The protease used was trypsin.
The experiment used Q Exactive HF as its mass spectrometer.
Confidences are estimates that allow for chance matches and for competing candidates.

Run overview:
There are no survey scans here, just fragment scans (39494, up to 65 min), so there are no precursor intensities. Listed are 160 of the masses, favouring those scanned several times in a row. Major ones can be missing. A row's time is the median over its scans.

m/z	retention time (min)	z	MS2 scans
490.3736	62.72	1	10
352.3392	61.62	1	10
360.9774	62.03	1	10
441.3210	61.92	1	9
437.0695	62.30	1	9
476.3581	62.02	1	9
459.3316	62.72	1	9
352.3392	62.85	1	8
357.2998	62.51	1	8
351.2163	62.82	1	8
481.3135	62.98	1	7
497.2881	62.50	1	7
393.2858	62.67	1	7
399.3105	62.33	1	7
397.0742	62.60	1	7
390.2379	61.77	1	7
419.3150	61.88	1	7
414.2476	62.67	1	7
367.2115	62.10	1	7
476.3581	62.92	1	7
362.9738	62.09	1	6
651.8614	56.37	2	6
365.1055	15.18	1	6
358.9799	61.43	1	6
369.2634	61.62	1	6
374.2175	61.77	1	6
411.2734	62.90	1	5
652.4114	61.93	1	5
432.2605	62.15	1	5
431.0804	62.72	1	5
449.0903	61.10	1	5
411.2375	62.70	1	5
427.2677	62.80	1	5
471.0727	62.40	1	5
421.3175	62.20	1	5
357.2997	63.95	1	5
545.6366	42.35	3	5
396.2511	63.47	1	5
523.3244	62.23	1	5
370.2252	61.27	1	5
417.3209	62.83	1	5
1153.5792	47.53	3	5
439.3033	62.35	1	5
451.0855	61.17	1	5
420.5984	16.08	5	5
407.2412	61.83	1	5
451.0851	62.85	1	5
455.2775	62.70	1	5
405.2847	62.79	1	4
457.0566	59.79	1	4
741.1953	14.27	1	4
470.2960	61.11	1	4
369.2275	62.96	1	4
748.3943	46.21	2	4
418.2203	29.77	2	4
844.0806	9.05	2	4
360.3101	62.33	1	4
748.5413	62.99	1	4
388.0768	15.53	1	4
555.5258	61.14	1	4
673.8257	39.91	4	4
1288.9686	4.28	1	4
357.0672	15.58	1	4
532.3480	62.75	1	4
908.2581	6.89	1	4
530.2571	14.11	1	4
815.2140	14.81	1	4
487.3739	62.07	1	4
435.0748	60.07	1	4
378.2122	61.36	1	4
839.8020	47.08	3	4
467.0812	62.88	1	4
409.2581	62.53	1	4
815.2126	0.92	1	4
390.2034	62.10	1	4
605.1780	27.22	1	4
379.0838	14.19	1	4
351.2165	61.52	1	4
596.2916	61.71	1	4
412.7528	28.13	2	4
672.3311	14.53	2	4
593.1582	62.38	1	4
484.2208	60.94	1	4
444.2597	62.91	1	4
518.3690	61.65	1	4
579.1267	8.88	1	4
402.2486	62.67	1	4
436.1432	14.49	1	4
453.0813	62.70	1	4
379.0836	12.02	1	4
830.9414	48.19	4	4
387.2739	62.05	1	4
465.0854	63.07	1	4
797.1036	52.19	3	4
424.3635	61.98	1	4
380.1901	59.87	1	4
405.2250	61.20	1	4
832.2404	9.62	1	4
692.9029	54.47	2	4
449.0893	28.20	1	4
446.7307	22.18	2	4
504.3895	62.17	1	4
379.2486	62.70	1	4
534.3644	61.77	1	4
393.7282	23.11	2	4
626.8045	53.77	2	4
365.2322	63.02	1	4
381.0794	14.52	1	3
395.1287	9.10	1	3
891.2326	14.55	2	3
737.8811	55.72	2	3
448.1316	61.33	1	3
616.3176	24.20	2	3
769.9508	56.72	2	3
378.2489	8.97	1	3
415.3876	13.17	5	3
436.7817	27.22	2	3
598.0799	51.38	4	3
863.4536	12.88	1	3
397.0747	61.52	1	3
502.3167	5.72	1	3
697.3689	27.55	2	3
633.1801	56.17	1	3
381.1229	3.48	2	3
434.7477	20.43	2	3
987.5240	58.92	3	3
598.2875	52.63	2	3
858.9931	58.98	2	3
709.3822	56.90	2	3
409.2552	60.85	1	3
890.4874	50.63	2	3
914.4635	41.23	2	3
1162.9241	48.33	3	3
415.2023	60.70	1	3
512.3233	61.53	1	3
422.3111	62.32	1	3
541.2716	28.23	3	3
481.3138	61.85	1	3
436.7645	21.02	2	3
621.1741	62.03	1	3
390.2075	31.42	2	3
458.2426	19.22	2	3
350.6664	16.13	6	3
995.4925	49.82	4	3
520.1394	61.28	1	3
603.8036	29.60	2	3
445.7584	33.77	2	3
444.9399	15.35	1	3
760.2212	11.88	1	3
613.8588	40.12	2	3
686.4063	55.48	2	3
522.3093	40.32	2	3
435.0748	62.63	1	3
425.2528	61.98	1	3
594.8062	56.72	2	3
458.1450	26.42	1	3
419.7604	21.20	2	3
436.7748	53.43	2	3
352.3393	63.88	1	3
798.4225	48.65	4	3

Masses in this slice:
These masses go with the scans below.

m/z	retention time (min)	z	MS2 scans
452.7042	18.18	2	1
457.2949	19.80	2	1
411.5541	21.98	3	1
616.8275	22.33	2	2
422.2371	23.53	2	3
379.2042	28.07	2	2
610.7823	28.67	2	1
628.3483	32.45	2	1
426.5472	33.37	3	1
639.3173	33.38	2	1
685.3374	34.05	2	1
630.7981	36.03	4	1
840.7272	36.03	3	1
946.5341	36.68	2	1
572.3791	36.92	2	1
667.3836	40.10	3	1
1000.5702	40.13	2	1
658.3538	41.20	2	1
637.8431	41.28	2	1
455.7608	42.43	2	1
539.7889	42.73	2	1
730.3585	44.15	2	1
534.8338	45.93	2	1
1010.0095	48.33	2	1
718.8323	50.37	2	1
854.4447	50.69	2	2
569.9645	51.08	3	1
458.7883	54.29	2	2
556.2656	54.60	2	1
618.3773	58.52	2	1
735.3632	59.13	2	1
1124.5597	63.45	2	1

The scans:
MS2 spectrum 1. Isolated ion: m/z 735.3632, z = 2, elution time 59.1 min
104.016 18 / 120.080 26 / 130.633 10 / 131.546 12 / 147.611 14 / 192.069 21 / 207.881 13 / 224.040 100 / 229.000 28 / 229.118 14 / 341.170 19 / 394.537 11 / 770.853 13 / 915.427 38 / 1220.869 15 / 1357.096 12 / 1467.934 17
Call: no reliable match

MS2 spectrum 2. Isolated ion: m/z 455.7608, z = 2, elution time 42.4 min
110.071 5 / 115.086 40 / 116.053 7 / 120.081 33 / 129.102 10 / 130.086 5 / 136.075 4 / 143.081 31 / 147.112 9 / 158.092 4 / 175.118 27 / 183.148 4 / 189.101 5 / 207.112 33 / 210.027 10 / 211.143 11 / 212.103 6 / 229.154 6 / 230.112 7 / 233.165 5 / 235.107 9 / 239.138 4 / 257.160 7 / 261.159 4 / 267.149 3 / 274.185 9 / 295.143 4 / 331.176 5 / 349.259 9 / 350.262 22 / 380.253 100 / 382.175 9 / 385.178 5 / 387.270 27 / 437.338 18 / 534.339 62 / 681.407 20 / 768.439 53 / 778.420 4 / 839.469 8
Call: AASFFIVR [near certain]
Peak identities:
  115.086 a2
  120.081 imm F
  143.081 b2
  158.092 y1-NH3
  175.118 y1
  207.112 int SF-CO
  212.103 b3-H2O
  230.112 b3
  233.165 int FI-CO
  235.107 int SF
  257.160 y2-NH3
  261.159 int FI
  267.149 int FF-CO
  274.185 y2
  295.143 int FF
  382.175 int SFF
  387.270 y3
  534.339 y4
  681.407 y5
  768.439 y6
  839.469 y7

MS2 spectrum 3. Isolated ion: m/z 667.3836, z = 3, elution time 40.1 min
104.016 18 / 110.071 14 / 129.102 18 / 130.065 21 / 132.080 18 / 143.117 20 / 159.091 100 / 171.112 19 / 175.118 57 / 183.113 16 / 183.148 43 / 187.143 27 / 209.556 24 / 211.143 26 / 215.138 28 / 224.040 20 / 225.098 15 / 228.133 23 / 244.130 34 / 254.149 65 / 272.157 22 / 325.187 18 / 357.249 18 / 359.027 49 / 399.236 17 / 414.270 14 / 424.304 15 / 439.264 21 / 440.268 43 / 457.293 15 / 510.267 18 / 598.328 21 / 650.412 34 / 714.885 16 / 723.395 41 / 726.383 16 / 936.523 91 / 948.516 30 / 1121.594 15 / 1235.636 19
Call: LTGIGLPINGQPLQGHSGIK [toss-up]; LTGLGLPINGQPLQGHSGIK [toss-up]
These differ only by I and L, which have the same mass.
Peak identities (top candidate):
  110.071 imm H
  129.102 y1-H2O
  187.143 a2
  215.138 b2
  228.133 int GIG
  254.149 b3-H2O
  272.157 b3
  325.187 int PIN
  510.267 int PINGQ
  598.328 y6
  714.885 y14-NH3++
  723.395 y14++
  726.383 y7
  936.523 y9
  1121.594 y11
  1235.636 y12

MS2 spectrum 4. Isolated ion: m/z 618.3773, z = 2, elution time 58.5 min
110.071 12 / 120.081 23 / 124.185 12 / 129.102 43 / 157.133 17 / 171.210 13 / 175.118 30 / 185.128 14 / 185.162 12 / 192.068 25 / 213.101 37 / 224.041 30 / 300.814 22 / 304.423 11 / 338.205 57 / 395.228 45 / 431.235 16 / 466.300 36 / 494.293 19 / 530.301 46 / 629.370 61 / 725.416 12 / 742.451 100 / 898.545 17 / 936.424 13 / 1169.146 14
Call: (pyro)-QLLGVLVVQQR [near certain]
Peak identities:
  175.118 y1
  338.205 b3
  395.228 b4
  431.235 y3
  466.300 a5
  494.293 b5
  530.301 y4
  629.370 y5
  725.416 y6-NH3
  742.451 y6
  898.545 y8

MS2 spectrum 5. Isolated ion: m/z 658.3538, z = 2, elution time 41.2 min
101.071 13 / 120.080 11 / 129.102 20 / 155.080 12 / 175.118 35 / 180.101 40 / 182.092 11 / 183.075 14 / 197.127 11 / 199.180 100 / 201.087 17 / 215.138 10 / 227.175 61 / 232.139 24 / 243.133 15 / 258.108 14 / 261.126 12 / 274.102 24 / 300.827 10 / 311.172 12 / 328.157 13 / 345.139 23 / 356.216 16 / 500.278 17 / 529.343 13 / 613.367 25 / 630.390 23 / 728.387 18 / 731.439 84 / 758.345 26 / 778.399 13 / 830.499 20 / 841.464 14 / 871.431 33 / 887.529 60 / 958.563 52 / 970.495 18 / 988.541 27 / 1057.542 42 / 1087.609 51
Call: QAQPLFDALGQK [very likely]
Peak identities:
  101.071 a1
  120.080 imm F
  129.102 y1-H2O
  182.092 b2-H2O
  183.075 b2-NH3
  328.157 b3
  778.399 y7
  871.431 b8
  988.541 y9
Likely interfering peptide: LLEAGVTTIQLR (2+, m/z 657.39): y1 175.118, b2 227.175, b3 356.216, y4 529.343, y5 630.390, y6 731.439, y8 887.529, y9 958.563, y10 1087.609

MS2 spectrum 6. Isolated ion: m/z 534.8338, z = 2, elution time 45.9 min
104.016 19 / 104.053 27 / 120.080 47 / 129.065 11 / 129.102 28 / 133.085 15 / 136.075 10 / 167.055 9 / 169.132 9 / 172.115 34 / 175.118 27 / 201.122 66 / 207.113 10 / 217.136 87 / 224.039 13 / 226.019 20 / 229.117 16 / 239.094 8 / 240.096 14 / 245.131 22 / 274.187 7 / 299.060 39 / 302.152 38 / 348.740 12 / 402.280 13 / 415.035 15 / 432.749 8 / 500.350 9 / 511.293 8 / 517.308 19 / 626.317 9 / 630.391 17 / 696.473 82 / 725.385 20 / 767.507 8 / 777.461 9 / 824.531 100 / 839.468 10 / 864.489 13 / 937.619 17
Call: MLGAPVLLVR [near certain]
Peak identities:
  104.053 imm M
  129.065 int GA
  175.118 y1
  217.136 a2
  245.131 b2
  274.187 y2
  302.152 b3
  348.740 y6++
  500.350 y4
  696.473 y6
  767.507 y7
  777.461 b8-H2O
  824.531 y8
  937.619 y9
Likely interfering peptide: EQIKSLNNQFASFIDKVR (4+, m/z 535.04): y3 402.280, y4 517.308, y5 630.391, y7 864.489

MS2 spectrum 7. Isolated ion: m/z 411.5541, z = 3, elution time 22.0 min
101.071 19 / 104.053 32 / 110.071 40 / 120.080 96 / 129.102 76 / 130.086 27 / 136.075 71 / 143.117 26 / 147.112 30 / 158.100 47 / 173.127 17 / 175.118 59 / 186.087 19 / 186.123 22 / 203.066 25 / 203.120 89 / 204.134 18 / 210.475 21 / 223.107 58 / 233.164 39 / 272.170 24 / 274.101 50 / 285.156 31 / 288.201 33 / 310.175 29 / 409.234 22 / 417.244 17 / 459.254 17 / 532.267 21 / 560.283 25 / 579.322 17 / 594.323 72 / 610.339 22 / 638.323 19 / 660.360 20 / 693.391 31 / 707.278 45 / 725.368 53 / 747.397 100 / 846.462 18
Call: ISDAVSKDELR [near certain]
Peak identities:
  173.127 a2
  175.118 y1
  274.101 int SDA
  288.201 y2
  417.244 y3
  459.254 y8++
  532.267 y4
  560.283 y10++
  660.360 y5
  747.397 y6
  846.462 y7

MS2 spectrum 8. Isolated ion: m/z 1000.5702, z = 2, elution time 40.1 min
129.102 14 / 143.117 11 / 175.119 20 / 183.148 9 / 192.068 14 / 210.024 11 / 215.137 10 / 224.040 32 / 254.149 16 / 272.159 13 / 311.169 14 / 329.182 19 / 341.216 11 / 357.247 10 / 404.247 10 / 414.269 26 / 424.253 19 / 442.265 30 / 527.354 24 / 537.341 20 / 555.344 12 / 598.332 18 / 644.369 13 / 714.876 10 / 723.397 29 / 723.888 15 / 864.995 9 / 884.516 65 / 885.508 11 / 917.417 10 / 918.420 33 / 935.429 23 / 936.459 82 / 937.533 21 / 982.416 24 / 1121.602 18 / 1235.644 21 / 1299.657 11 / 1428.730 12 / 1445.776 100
Call: LTGIGLPINGQPLQGHSGIK [toss-up]; LTGLGLPINGQPLQGHSGIK [toss-up]
These differ only by I and L, which have the same mass.
Peak identities (top candidate):
  129.102 y1-H2O
  215.137 b2
  254.149 b3-H2O
  272.159 b3
  329.182 int TGIG
  341.216 int GIGL
  404.247 y4
  414.269 a5
  424.253 b5-H2O
  442.265 b5
  527.354 a6
  537.341 b6-H2O
  555.344 b6
  598.332 y6
  714.876 y14-NH3++
  723.397 y14++
  864.995 y17++
  1121.602 y11
  1235.644 y12
  1445.776 y14

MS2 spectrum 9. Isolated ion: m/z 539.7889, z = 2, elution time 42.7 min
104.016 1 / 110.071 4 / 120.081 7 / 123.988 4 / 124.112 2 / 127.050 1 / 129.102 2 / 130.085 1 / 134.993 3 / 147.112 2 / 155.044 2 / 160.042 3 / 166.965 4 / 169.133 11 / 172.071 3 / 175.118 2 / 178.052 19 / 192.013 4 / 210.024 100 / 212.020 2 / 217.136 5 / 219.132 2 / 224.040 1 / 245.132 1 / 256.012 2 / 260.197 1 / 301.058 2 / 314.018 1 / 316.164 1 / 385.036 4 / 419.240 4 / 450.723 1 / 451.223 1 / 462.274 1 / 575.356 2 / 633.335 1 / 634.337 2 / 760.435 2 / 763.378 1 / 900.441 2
Call: GNFGQLMALK [very likely]
Peak identities:
  120.081 imm F
  129.102 y1-H2O
  130.085 y1-NH3
  147.112 y1
  155.044 b2-NH3
  172.071 b2
  260.197 y2
  462.274 y4
  575.356 y5
  760.435 y7

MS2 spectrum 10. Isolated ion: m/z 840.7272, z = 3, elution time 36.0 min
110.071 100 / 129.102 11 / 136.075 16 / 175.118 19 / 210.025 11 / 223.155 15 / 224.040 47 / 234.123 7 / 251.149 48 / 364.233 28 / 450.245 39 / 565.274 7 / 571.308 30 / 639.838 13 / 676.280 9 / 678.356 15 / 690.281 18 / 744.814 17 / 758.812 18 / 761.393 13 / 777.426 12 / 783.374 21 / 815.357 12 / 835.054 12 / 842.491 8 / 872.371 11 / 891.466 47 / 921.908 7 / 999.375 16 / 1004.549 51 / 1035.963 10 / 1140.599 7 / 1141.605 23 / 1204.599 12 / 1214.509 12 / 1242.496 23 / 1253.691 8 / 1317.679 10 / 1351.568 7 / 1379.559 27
Call: GDYGGYRDDSGVHHLNVLDFQR [very likely]
Peak identities:
  110.071 imm H
  136.075 imm Y
  175.118 y1
  223.155 int HL-CO
  251.149 int HL
  450.245 y3
  565.274 y4
  571.308 y9++
  639.838 y10++
  678.356 y5
  690.281 b13++
  758.812 b14++
  761.393 y13++
  777.426 y6
  783.374 y20+++
  815.357 b15++
  835.054 precursor-NH3+++
  872.371 b16++
  891.466 y7
  921.908 b17++
  999.375 b9
  1004.549 y8
  1035.963 b19++
  1141.605 y9
  1214.509 a12
  1242.496 b12
  1351.568 a13
  1379.559 b13

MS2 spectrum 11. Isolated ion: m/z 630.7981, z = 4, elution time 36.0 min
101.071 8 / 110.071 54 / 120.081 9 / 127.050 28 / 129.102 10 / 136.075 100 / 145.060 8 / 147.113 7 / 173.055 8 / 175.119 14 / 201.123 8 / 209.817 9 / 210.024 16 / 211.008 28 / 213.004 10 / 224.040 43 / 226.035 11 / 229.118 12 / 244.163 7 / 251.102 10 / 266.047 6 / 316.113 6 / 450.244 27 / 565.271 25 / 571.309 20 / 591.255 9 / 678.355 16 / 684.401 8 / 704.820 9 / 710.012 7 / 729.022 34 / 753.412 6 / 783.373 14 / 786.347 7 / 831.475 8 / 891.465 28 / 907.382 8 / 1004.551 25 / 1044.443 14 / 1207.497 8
The same neutral mass as scan 10, in a different charge state and at about the same time. Shared peaks include that scan's y1, y3, y4, y5, y7, y8, y9++ and y20+++.
Call: GDYGGYRDDSGVHHLNVLDFQR [very likely]
Peak identities:
  101.071 imm Q
  110.071 imm H
  120.081 imm F
  136.075 imm Y
  145.060 a2
  173.055 b2
  175.119 y1
  201.123 int LD-CO
  229.118 int LD
  450.244 y3
  565.271 y4
  571.309 y9++
  678.355 y5
  710.012 y18+++
  729.022 y19+++
  783.373 y20+++
  891.465 y7
  1004.551 y8

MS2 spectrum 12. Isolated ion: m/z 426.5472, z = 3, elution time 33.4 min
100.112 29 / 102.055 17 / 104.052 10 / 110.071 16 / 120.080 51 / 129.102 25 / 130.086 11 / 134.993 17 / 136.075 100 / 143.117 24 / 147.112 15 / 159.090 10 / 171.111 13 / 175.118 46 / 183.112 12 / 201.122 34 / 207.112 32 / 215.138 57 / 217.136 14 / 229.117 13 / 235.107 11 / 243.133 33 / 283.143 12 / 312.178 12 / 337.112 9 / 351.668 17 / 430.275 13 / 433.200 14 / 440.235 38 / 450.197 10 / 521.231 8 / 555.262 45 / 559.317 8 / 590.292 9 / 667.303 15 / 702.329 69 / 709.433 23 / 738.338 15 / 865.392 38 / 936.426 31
Call: LEVAYFDQHR [near certain]
Peak identities:
  102.055 imm E
  110.071 imm H
  120.080 imm F
  136.075 imm Y
  143.117 int VA-CO
  171.111 int VA
  175.118 y1
  201.122 int EV-CO
  207.112 int AY-CO
  215.138 a2
  229.117 int EV
  235.107 int AY
  243.133 b2
  312.178 y2
  351.668 y5++
  433.200 y6++
  440.235 y3
  555.262 y4
  702.329 y5
  865.392 y6
  936.426 y7

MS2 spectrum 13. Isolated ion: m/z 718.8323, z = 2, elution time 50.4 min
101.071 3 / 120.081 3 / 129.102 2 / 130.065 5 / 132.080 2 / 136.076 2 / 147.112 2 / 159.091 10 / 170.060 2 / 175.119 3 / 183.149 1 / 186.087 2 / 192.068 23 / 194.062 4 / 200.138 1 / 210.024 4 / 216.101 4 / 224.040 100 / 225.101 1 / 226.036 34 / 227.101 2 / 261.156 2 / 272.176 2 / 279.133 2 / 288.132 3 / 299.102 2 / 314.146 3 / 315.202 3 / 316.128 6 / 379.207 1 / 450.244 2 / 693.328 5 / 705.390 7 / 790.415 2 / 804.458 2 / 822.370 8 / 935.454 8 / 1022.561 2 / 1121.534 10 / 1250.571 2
Call: WEWLENEAGFR [near certain]
Peak identities:
  120.081 imm F
  159.091 imm W
  175.119 y1
  288.132 a2
  316.128 b2
  379.207 y3
  450.244 y4
  693.328 y6
  822.370 y7
  935.454 y8
  1121.534 y9
  1250.571 y10

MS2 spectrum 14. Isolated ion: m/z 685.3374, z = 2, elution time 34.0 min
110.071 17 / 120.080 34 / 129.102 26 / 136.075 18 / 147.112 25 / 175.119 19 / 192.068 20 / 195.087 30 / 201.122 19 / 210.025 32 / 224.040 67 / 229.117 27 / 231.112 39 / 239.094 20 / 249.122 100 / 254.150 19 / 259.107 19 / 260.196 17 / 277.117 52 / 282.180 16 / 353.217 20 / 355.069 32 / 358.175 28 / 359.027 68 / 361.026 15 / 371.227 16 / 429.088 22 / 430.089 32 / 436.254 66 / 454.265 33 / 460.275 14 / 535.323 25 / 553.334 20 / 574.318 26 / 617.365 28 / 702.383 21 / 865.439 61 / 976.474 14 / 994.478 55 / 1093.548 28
Call: EFVEYQNAELK [near certain]
Peak identities:
  120.080 imm F
  129.102 y1-H2O
  136.075 imm Y
  147.112 y1
  201.122 int VE-CO
  229.117 int VE
  249.122 a2
  259.107 b2-H2O
  260.196 y2
  277.117 b2
  358.175 b3-H2O
  371.227 y3-H2O
  460.275 y4
  574.318 y5
  702.383 y6
  865.439 y7
  976.474 y8-H2O
  994.478 y8
  1093.548 y9

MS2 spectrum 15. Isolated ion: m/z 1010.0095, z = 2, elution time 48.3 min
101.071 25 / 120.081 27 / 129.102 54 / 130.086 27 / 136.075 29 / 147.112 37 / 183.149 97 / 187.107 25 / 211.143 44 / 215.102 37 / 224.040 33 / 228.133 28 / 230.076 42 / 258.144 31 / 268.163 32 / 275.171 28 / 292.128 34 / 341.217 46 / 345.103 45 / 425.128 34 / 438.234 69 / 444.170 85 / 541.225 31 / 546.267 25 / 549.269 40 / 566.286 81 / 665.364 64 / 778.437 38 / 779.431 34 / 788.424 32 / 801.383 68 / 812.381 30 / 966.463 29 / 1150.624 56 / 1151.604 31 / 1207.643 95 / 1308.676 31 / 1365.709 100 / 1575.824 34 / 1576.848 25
Call: VDNDPIGTGPFQLVQYQK [near certain]
Peak identities:
  101.071 imm Q
  120.081 imm F
  129.102 y1-H2O
  130.086 y1-NH3
  136.075 imm Y
  147.112 y1
  183.149 int PI-CO
  187.107 a2
  211.143 int PI
  215.102 b2
  228.133 int VQ
  230.076 int DN
  258.144 y2-NH3
  268.163 int PIG
  275.171 y2
  292.128 int QY
  341.217 int QLV
  345.103 int DND
  438.234 y3
  444.170 b4
  541.225 b5
  549.269 y4-NH3
  566.286 y4
  665.364 y5
  778.437 y6
  779.431 y14-H2O++
  788.424 y14++
  812.381 b8
  966.463 b10
  1150.624 y9
  1207.643 y10
  1308.676 y11
  1365.709 y12
  1575.824 y14

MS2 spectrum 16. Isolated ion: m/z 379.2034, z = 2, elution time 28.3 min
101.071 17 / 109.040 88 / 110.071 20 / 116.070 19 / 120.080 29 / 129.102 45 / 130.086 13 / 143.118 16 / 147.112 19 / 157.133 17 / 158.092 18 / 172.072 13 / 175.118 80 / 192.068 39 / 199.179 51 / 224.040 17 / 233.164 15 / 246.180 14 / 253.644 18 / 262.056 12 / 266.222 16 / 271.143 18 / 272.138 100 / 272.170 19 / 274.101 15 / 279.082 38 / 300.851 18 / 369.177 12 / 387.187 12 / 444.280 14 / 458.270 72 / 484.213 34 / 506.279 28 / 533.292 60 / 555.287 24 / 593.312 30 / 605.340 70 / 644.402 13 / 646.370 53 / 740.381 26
Call: none found

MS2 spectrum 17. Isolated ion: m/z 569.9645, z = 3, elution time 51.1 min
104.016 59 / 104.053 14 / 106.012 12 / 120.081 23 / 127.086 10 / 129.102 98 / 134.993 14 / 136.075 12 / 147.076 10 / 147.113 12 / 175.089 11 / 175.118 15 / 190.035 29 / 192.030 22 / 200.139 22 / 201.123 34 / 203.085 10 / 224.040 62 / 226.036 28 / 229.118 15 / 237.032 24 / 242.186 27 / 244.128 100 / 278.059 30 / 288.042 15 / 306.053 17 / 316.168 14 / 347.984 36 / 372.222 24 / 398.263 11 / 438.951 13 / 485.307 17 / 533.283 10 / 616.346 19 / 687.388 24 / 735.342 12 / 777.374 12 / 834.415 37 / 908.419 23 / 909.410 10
Call: VESAKDFMIAMLKPQ [near certain]
Peak identities:
  104.053 imm M
  120.081 imm F
  147.076 y1
  201.123 a2
  229.118 b2
  244.128 y2
  316.168 int MIA
  372.222 y3
  485.307 y4
  616.346 y5
  687.388 y6
  777.374 b7
  908.419 b8

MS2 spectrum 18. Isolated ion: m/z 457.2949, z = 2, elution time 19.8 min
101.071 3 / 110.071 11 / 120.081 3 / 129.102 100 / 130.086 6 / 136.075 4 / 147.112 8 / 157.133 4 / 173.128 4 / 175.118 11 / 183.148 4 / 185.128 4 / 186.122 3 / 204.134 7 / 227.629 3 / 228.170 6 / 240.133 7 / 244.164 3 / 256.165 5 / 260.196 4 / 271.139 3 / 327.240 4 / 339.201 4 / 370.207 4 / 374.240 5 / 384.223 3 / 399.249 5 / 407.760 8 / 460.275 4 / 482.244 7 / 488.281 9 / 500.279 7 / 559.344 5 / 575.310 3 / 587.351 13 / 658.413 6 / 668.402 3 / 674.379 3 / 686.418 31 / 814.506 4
Call: VKVVNGLGK [near certain]
Peak identities:
  129.102 y1-H2O
  130.086 y1-NH3
  147.112 y1
  186.122 y2-H2O
  204.134 y2
  228.170 b2
  271.139 int VNG
  327.240 b3
  370.207 int VVNG
  374.240 y4
  384.223 int VNGL
  399.249 y8-NH3++
  407.760 y8++
  488.281 y5
  587.351 y6
  686.418 y7
  814.506 y8

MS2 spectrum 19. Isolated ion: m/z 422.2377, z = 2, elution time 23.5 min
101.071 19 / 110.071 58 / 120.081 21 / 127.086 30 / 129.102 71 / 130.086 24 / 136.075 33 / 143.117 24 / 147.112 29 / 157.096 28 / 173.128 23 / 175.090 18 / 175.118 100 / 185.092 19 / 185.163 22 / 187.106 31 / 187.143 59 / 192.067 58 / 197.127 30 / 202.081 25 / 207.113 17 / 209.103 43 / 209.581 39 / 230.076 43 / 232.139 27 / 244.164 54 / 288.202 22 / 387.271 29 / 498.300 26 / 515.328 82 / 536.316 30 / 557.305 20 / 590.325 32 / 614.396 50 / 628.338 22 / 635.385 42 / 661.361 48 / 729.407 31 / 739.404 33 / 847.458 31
Call: NDVQVLR [very likely]
Peak identities:
  101.071 imm Q
  175.118 y1
  202.081 a2
  230.076 b2
  288.202 y2
  387.271 y3
  498.300 y4-NH3
  515.328 y4
  614.396 y5

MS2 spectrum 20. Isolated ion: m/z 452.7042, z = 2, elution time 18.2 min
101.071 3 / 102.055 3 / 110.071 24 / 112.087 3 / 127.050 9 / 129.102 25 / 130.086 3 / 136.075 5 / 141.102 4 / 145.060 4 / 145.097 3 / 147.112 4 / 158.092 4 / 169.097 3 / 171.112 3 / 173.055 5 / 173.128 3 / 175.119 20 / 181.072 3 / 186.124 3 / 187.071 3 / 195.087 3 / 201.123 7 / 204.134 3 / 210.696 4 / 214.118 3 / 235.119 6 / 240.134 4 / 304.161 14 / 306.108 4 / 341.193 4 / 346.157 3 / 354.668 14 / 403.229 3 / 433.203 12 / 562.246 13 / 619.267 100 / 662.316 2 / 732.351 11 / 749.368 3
Call: GDIGEEER [near certain]
Peak identities:
  102.055 imm E
  112.087 imm R-NH3
  145.060 a2
  158.092 y1-NH3
  171.112 int IG
  173.055 b2
  175.119 y1
  187.071 int GE
  304.161 y2
  433.203 y3
  562.246 y4
  619.267 y5
  732.351 y6

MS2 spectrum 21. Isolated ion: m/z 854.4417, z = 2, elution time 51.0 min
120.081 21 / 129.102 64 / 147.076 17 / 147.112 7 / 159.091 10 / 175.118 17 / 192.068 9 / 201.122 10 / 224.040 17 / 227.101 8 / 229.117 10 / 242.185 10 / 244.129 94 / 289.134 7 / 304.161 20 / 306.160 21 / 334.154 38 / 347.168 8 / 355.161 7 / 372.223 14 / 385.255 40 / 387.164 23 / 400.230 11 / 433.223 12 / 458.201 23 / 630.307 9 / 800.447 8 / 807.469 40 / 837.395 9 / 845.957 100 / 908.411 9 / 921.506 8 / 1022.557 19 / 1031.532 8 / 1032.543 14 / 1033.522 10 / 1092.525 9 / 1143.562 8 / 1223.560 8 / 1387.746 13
Same neutral mass as scan 17, in a different charge state and at about the same time. Recurring here: scan 17's b2, b8, y1, y2 and y3.
Call: VESAKDFMIAMLKPQ [near certain]
Peak identities:
  120.081 imm F
  147.076 y1
  201.122 a2
  227.101 y2-NH3
  229.117 b2
  244.129 y2
  372.223 y3
  630.307 b6
  908.411 b8
  1092.525 b10
  1223.560 b11

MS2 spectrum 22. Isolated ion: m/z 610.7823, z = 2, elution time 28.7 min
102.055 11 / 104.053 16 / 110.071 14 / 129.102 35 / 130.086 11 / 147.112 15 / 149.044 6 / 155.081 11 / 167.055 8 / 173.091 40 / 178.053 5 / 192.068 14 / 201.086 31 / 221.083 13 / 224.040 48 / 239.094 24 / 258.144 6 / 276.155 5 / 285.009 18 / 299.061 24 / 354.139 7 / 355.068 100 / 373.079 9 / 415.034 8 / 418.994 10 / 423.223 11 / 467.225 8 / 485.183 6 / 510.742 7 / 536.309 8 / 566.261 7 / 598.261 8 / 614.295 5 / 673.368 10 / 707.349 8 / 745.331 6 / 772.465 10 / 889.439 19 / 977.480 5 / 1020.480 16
Call: AEMSEHLFEK [near certain]
Peak identities:
  102.055 imm E
  104.053 imm M
  110.071 imm H
  129.102 y1-H2O
  130.086 y1-NH3
  147.112 y1
  173.091 a2
  201.086 b2
  258.144 y2-H2O
  276.155 y2
  354.139 int SEH
  423.223 y3
  467.225 int SEHL
  485.183 int MSEH
  510.742 y8++
  536.309 y4
  566.261 y9-H2O++
  673.368 y5
  889.439 y7
  1020.480 y8

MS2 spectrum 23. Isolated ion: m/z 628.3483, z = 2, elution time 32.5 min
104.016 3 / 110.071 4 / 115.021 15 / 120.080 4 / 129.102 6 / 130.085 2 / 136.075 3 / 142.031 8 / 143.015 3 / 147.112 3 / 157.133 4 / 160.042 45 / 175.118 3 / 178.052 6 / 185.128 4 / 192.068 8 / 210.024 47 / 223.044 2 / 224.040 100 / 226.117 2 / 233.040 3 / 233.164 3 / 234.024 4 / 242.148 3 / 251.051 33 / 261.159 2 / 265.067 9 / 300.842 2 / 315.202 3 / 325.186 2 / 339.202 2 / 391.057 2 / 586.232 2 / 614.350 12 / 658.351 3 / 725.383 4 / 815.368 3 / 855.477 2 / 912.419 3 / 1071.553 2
Call: LATDLQPLQEK [very likely]
Peak identities:
  129.102 y1-H2O
  130.085 y1-NH3
  147.112 y1
  157.133 a2
  185.128 b2
  614.350 y5
  725.383 y6-NH3
  855.477 y7
  1071.553 y9

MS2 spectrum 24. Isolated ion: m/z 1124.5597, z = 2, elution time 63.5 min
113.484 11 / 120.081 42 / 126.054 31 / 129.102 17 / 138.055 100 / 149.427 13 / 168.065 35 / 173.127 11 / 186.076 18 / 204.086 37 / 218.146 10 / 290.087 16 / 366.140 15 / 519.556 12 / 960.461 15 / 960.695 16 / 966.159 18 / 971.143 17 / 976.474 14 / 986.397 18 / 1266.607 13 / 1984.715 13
Call: no confident match

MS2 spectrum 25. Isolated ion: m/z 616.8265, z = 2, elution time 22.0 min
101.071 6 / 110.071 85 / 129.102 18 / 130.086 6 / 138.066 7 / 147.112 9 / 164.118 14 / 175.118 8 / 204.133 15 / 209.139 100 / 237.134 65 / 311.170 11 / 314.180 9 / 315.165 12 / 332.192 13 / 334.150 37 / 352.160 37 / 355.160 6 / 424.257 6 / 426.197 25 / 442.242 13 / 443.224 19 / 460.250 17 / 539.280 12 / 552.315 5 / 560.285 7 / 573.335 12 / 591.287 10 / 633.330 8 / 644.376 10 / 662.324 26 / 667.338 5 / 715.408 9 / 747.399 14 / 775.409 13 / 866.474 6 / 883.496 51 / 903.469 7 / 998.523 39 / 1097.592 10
The same neutral mass as scan 7, at another charge and at about the same time. Recurring here: that scan's y1, y6 and y10++.
Call: ISDAVSKDELR [very likely]
Peak identities:
  175.118 y1
  560.285 y10++
  747.399 y6

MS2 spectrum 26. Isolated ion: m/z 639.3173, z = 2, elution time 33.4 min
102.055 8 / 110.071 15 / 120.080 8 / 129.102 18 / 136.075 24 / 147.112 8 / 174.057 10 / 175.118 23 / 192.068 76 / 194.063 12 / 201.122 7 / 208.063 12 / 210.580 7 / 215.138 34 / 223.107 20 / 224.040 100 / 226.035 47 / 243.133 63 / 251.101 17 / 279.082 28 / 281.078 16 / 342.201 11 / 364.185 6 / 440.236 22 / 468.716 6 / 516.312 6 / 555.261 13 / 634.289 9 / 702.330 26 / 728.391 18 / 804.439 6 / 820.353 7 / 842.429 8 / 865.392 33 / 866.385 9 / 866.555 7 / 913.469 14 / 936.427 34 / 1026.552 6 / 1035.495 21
Same neutral mass as scan 12, at another charge and at about the same time. Shared peaks include scan 12's b2, y1, y3, y4, y5, y6 and y7.
Call: LEVAYFDQHR [near certain]
Peak identities:
  102.055 imm E
  110.071 imm H
  120.080 imm F
  136.075 imm Y
  175.118 y1
  215.138 a2
  243.133 b2
  342.201 b3
  440.236 y3
  468.716 y7++
  555.261 y4
  702.330 y5
  865.392 y6
  936.427 y7
  1035.495 y8

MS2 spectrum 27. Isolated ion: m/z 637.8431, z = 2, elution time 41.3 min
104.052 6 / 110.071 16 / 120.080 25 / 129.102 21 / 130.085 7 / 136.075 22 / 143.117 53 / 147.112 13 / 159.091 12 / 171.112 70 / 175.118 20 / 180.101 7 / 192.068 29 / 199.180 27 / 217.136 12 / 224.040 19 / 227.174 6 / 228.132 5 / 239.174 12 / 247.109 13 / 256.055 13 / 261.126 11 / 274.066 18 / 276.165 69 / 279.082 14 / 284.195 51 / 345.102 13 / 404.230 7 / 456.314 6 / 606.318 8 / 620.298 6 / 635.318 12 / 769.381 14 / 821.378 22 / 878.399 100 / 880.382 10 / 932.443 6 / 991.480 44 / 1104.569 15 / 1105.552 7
Call: AVLLGGEMIDTR [near certain]
Peak identities:
  104.052 imm M
  143.117 a2
  171.112 b2
  175.118 y1
  199.180 int LL-CO
  227.174 int LL
  228.132 int LGG
  276.165 y2
  284.195 b3
  635.318 y5
  821.378 y7
  878.399 y8
  991.480 y9
  1104.569 y10

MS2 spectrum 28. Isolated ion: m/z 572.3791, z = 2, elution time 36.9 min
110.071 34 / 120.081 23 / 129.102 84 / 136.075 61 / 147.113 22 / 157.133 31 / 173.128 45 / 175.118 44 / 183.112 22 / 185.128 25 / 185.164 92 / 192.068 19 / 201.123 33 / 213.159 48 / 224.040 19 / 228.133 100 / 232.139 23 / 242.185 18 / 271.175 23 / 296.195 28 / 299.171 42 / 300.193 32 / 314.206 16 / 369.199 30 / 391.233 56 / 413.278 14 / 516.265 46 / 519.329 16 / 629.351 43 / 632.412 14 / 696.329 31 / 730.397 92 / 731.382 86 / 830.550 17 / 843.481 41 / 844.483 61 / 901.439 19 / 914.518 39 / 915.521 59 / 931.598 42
Call: LVTVVIKPFK [near certain]
Peak identities:
  120.081 imm F
  129.102 y1-H2O
  147.113 y1
  185.164 a2
  213.159 b2
  296.195 b3-H2O
  300.193 int VTV
  314.206 b3
  391.233 y3
  413.278 b4
  519.329 y4
  632.412 y5
  830.550 y7
  931.598 y8
Likely interfering peptide: AGVALTLFHGR (2+, m/z 571.33): y1 175.118, b3 228.133, y2 232.139, b4 299.171, y3 369.199, y4 516.265, y5 629.351, y6 730.397, y7 843.481, y8 914.518

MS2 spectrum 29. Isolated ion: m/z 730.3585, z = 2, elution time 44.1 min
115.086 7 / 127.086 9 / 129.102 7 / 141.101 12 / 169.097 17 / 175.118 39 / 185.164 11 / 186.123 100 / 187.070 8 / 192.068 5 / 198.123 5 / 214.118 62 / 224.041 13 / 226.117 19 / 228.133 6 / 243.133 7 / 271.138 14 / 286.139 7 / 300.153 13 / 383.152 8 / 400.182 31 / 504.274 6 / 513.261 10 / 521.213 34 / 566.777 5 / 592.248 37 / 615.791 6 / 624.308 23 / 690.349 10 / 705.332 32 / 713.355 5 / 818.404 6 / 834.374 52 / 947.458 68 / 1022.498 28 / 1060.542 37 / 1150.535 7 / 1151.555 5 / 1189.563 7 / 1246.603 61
Call: NVGEIIELAGC[+71.0371]DR [very likely]
Peak identities:
  175.118 y1
  186.123 a2
  187.070 int GE
  214.118 b2
  243.133 int EI
  271.138 b3
  286.139 int VGE
  300.153 int GEI
  383.152 b4-NH3
  400.182 b4
  513.261 b5
  521.213 y4
  592.248 y5
  705.332 y6
  834.374 y7
  947.458 y8
  1060.542 y9
  1246.603 y11

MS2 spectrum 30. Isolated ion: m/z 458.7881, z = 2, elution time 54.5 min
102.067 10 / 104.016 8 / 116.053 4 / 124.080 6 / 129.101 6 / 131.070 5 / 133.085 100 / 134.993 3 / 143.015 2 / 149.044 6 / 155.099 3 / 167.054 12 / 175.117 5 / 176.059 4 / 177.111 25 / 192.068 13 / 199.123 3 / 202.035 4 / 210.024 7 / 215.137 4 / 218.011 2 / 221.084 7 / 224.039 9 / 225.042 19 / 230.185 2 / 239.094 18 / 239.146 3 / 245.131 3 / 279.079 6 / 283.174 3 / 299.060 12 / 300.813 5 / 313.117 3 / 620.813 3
Call: unknown

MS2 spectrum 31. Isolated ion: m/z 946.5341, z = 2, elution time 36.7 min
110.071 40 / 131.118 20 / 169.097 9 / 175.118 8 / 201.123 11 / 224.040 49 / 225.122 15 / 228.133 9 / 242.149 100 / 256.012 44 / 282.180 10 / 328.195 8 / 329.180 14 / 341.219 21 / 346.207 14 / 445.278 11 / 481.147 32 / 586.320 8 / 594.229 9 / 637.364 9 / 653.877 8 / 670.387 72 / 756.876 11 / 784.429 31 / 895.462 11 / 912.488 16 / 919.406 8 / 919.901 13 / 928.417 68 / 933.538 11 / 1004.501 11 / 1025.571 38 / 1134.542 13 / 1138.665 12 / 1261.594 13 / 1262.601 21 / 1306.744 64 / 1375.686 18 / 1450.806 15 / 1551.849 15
Call: IQVTGSPAILQNPQVQAK [near certain]
Peak identities:
  169.097 int PA
  201.123 y2-NH3
  225.122 b2-NH3
  228.133 int QV
  242.149 b2
  282.180 int PAI
  328.195 y3-H2O
  329.180 y3-NH3
  341.219 b3
  346.207 y3
  445.278 y4
  586.320 b6
  637.364 int PAILQN
  653.877 y12++
  670.387 y6
  784.429 y7
  895.462 y8-NH3
  912.488 y8
  1025.571 y9
  1138.665 y10
  1306.744 y12
  1450.806 y14
  1551.849 y15

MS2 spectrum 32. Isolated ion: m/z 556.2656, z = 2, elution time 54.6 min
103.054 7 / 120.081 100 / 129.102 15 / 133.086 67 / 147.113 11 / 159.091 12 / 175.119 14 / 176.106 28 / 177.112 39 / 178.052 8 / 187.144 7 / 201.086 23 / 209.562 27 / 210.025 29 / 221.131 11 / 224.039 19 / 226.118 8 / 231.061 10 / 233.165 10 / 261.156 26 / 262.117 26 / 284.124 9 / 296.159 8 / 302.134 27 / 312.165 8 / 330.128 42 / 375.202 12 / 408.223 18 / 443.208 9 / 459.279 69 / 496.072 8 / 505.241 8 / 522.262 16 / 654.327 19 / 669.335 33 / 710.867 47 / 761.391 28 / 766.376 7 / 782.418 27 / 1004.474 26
Call: not identified

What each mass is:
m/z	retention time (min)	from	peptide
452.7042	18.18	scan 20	GDIGEEER
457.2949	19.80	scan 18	VKVVNGLGK
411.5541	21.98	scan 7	ISDAVSKDELR
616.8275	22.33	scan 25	ISDAVSKDELR
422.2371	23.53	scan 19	NDVQVLR
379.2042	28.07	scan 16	no label
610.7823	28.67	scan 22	AEMSEHLFEK
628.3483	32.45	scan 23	LATDLQPLQEK
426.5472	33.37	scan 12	LEVAYFDQHR
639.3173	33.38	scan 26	LEVAYFDQHR
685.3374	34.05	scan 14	EFVEYQNAELK
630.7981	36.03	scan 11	GDYGGYRDDSGVHHLNVLDFQR
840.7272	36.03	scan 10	GDYGGYRDDSGVHHLNVLDFQR
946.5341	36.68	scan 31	IQVTGSPAILQNPQVQAK
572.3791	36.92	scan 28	LVTVVIKPFK
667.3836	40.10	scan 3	LTGIGLPINGQPLQGHSGIK (I or L uncertain)
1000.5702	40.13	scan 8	LTGIGLPINGQPLQGHSGIK (I or L uncertain)
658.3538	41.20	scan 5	QAQPLFDALGQK
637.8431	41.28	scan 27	AVLLGGEMIDTR
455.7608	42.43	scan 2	AASFFIVR
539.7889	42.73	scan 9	GNFGQLMALK
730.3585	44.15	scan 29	NVGEIIELAGC[+71.0371]DR
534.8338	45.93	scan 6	MLGAPVLLVR
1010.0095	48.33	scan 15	VDNDPIGTGPFQLVQYQK
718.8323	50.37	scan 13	WEWLENEAGFR
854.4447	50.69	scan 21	VESAKDFMIAMLKPQ
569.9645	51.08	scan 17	VESAKDFMIAMLKPQ
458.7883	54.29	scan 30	no label
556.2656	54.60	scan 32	no label
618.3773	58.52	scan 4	(pyro)-QLLGVLVVQQR
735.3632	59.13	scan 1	no label
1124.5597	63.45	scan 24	no label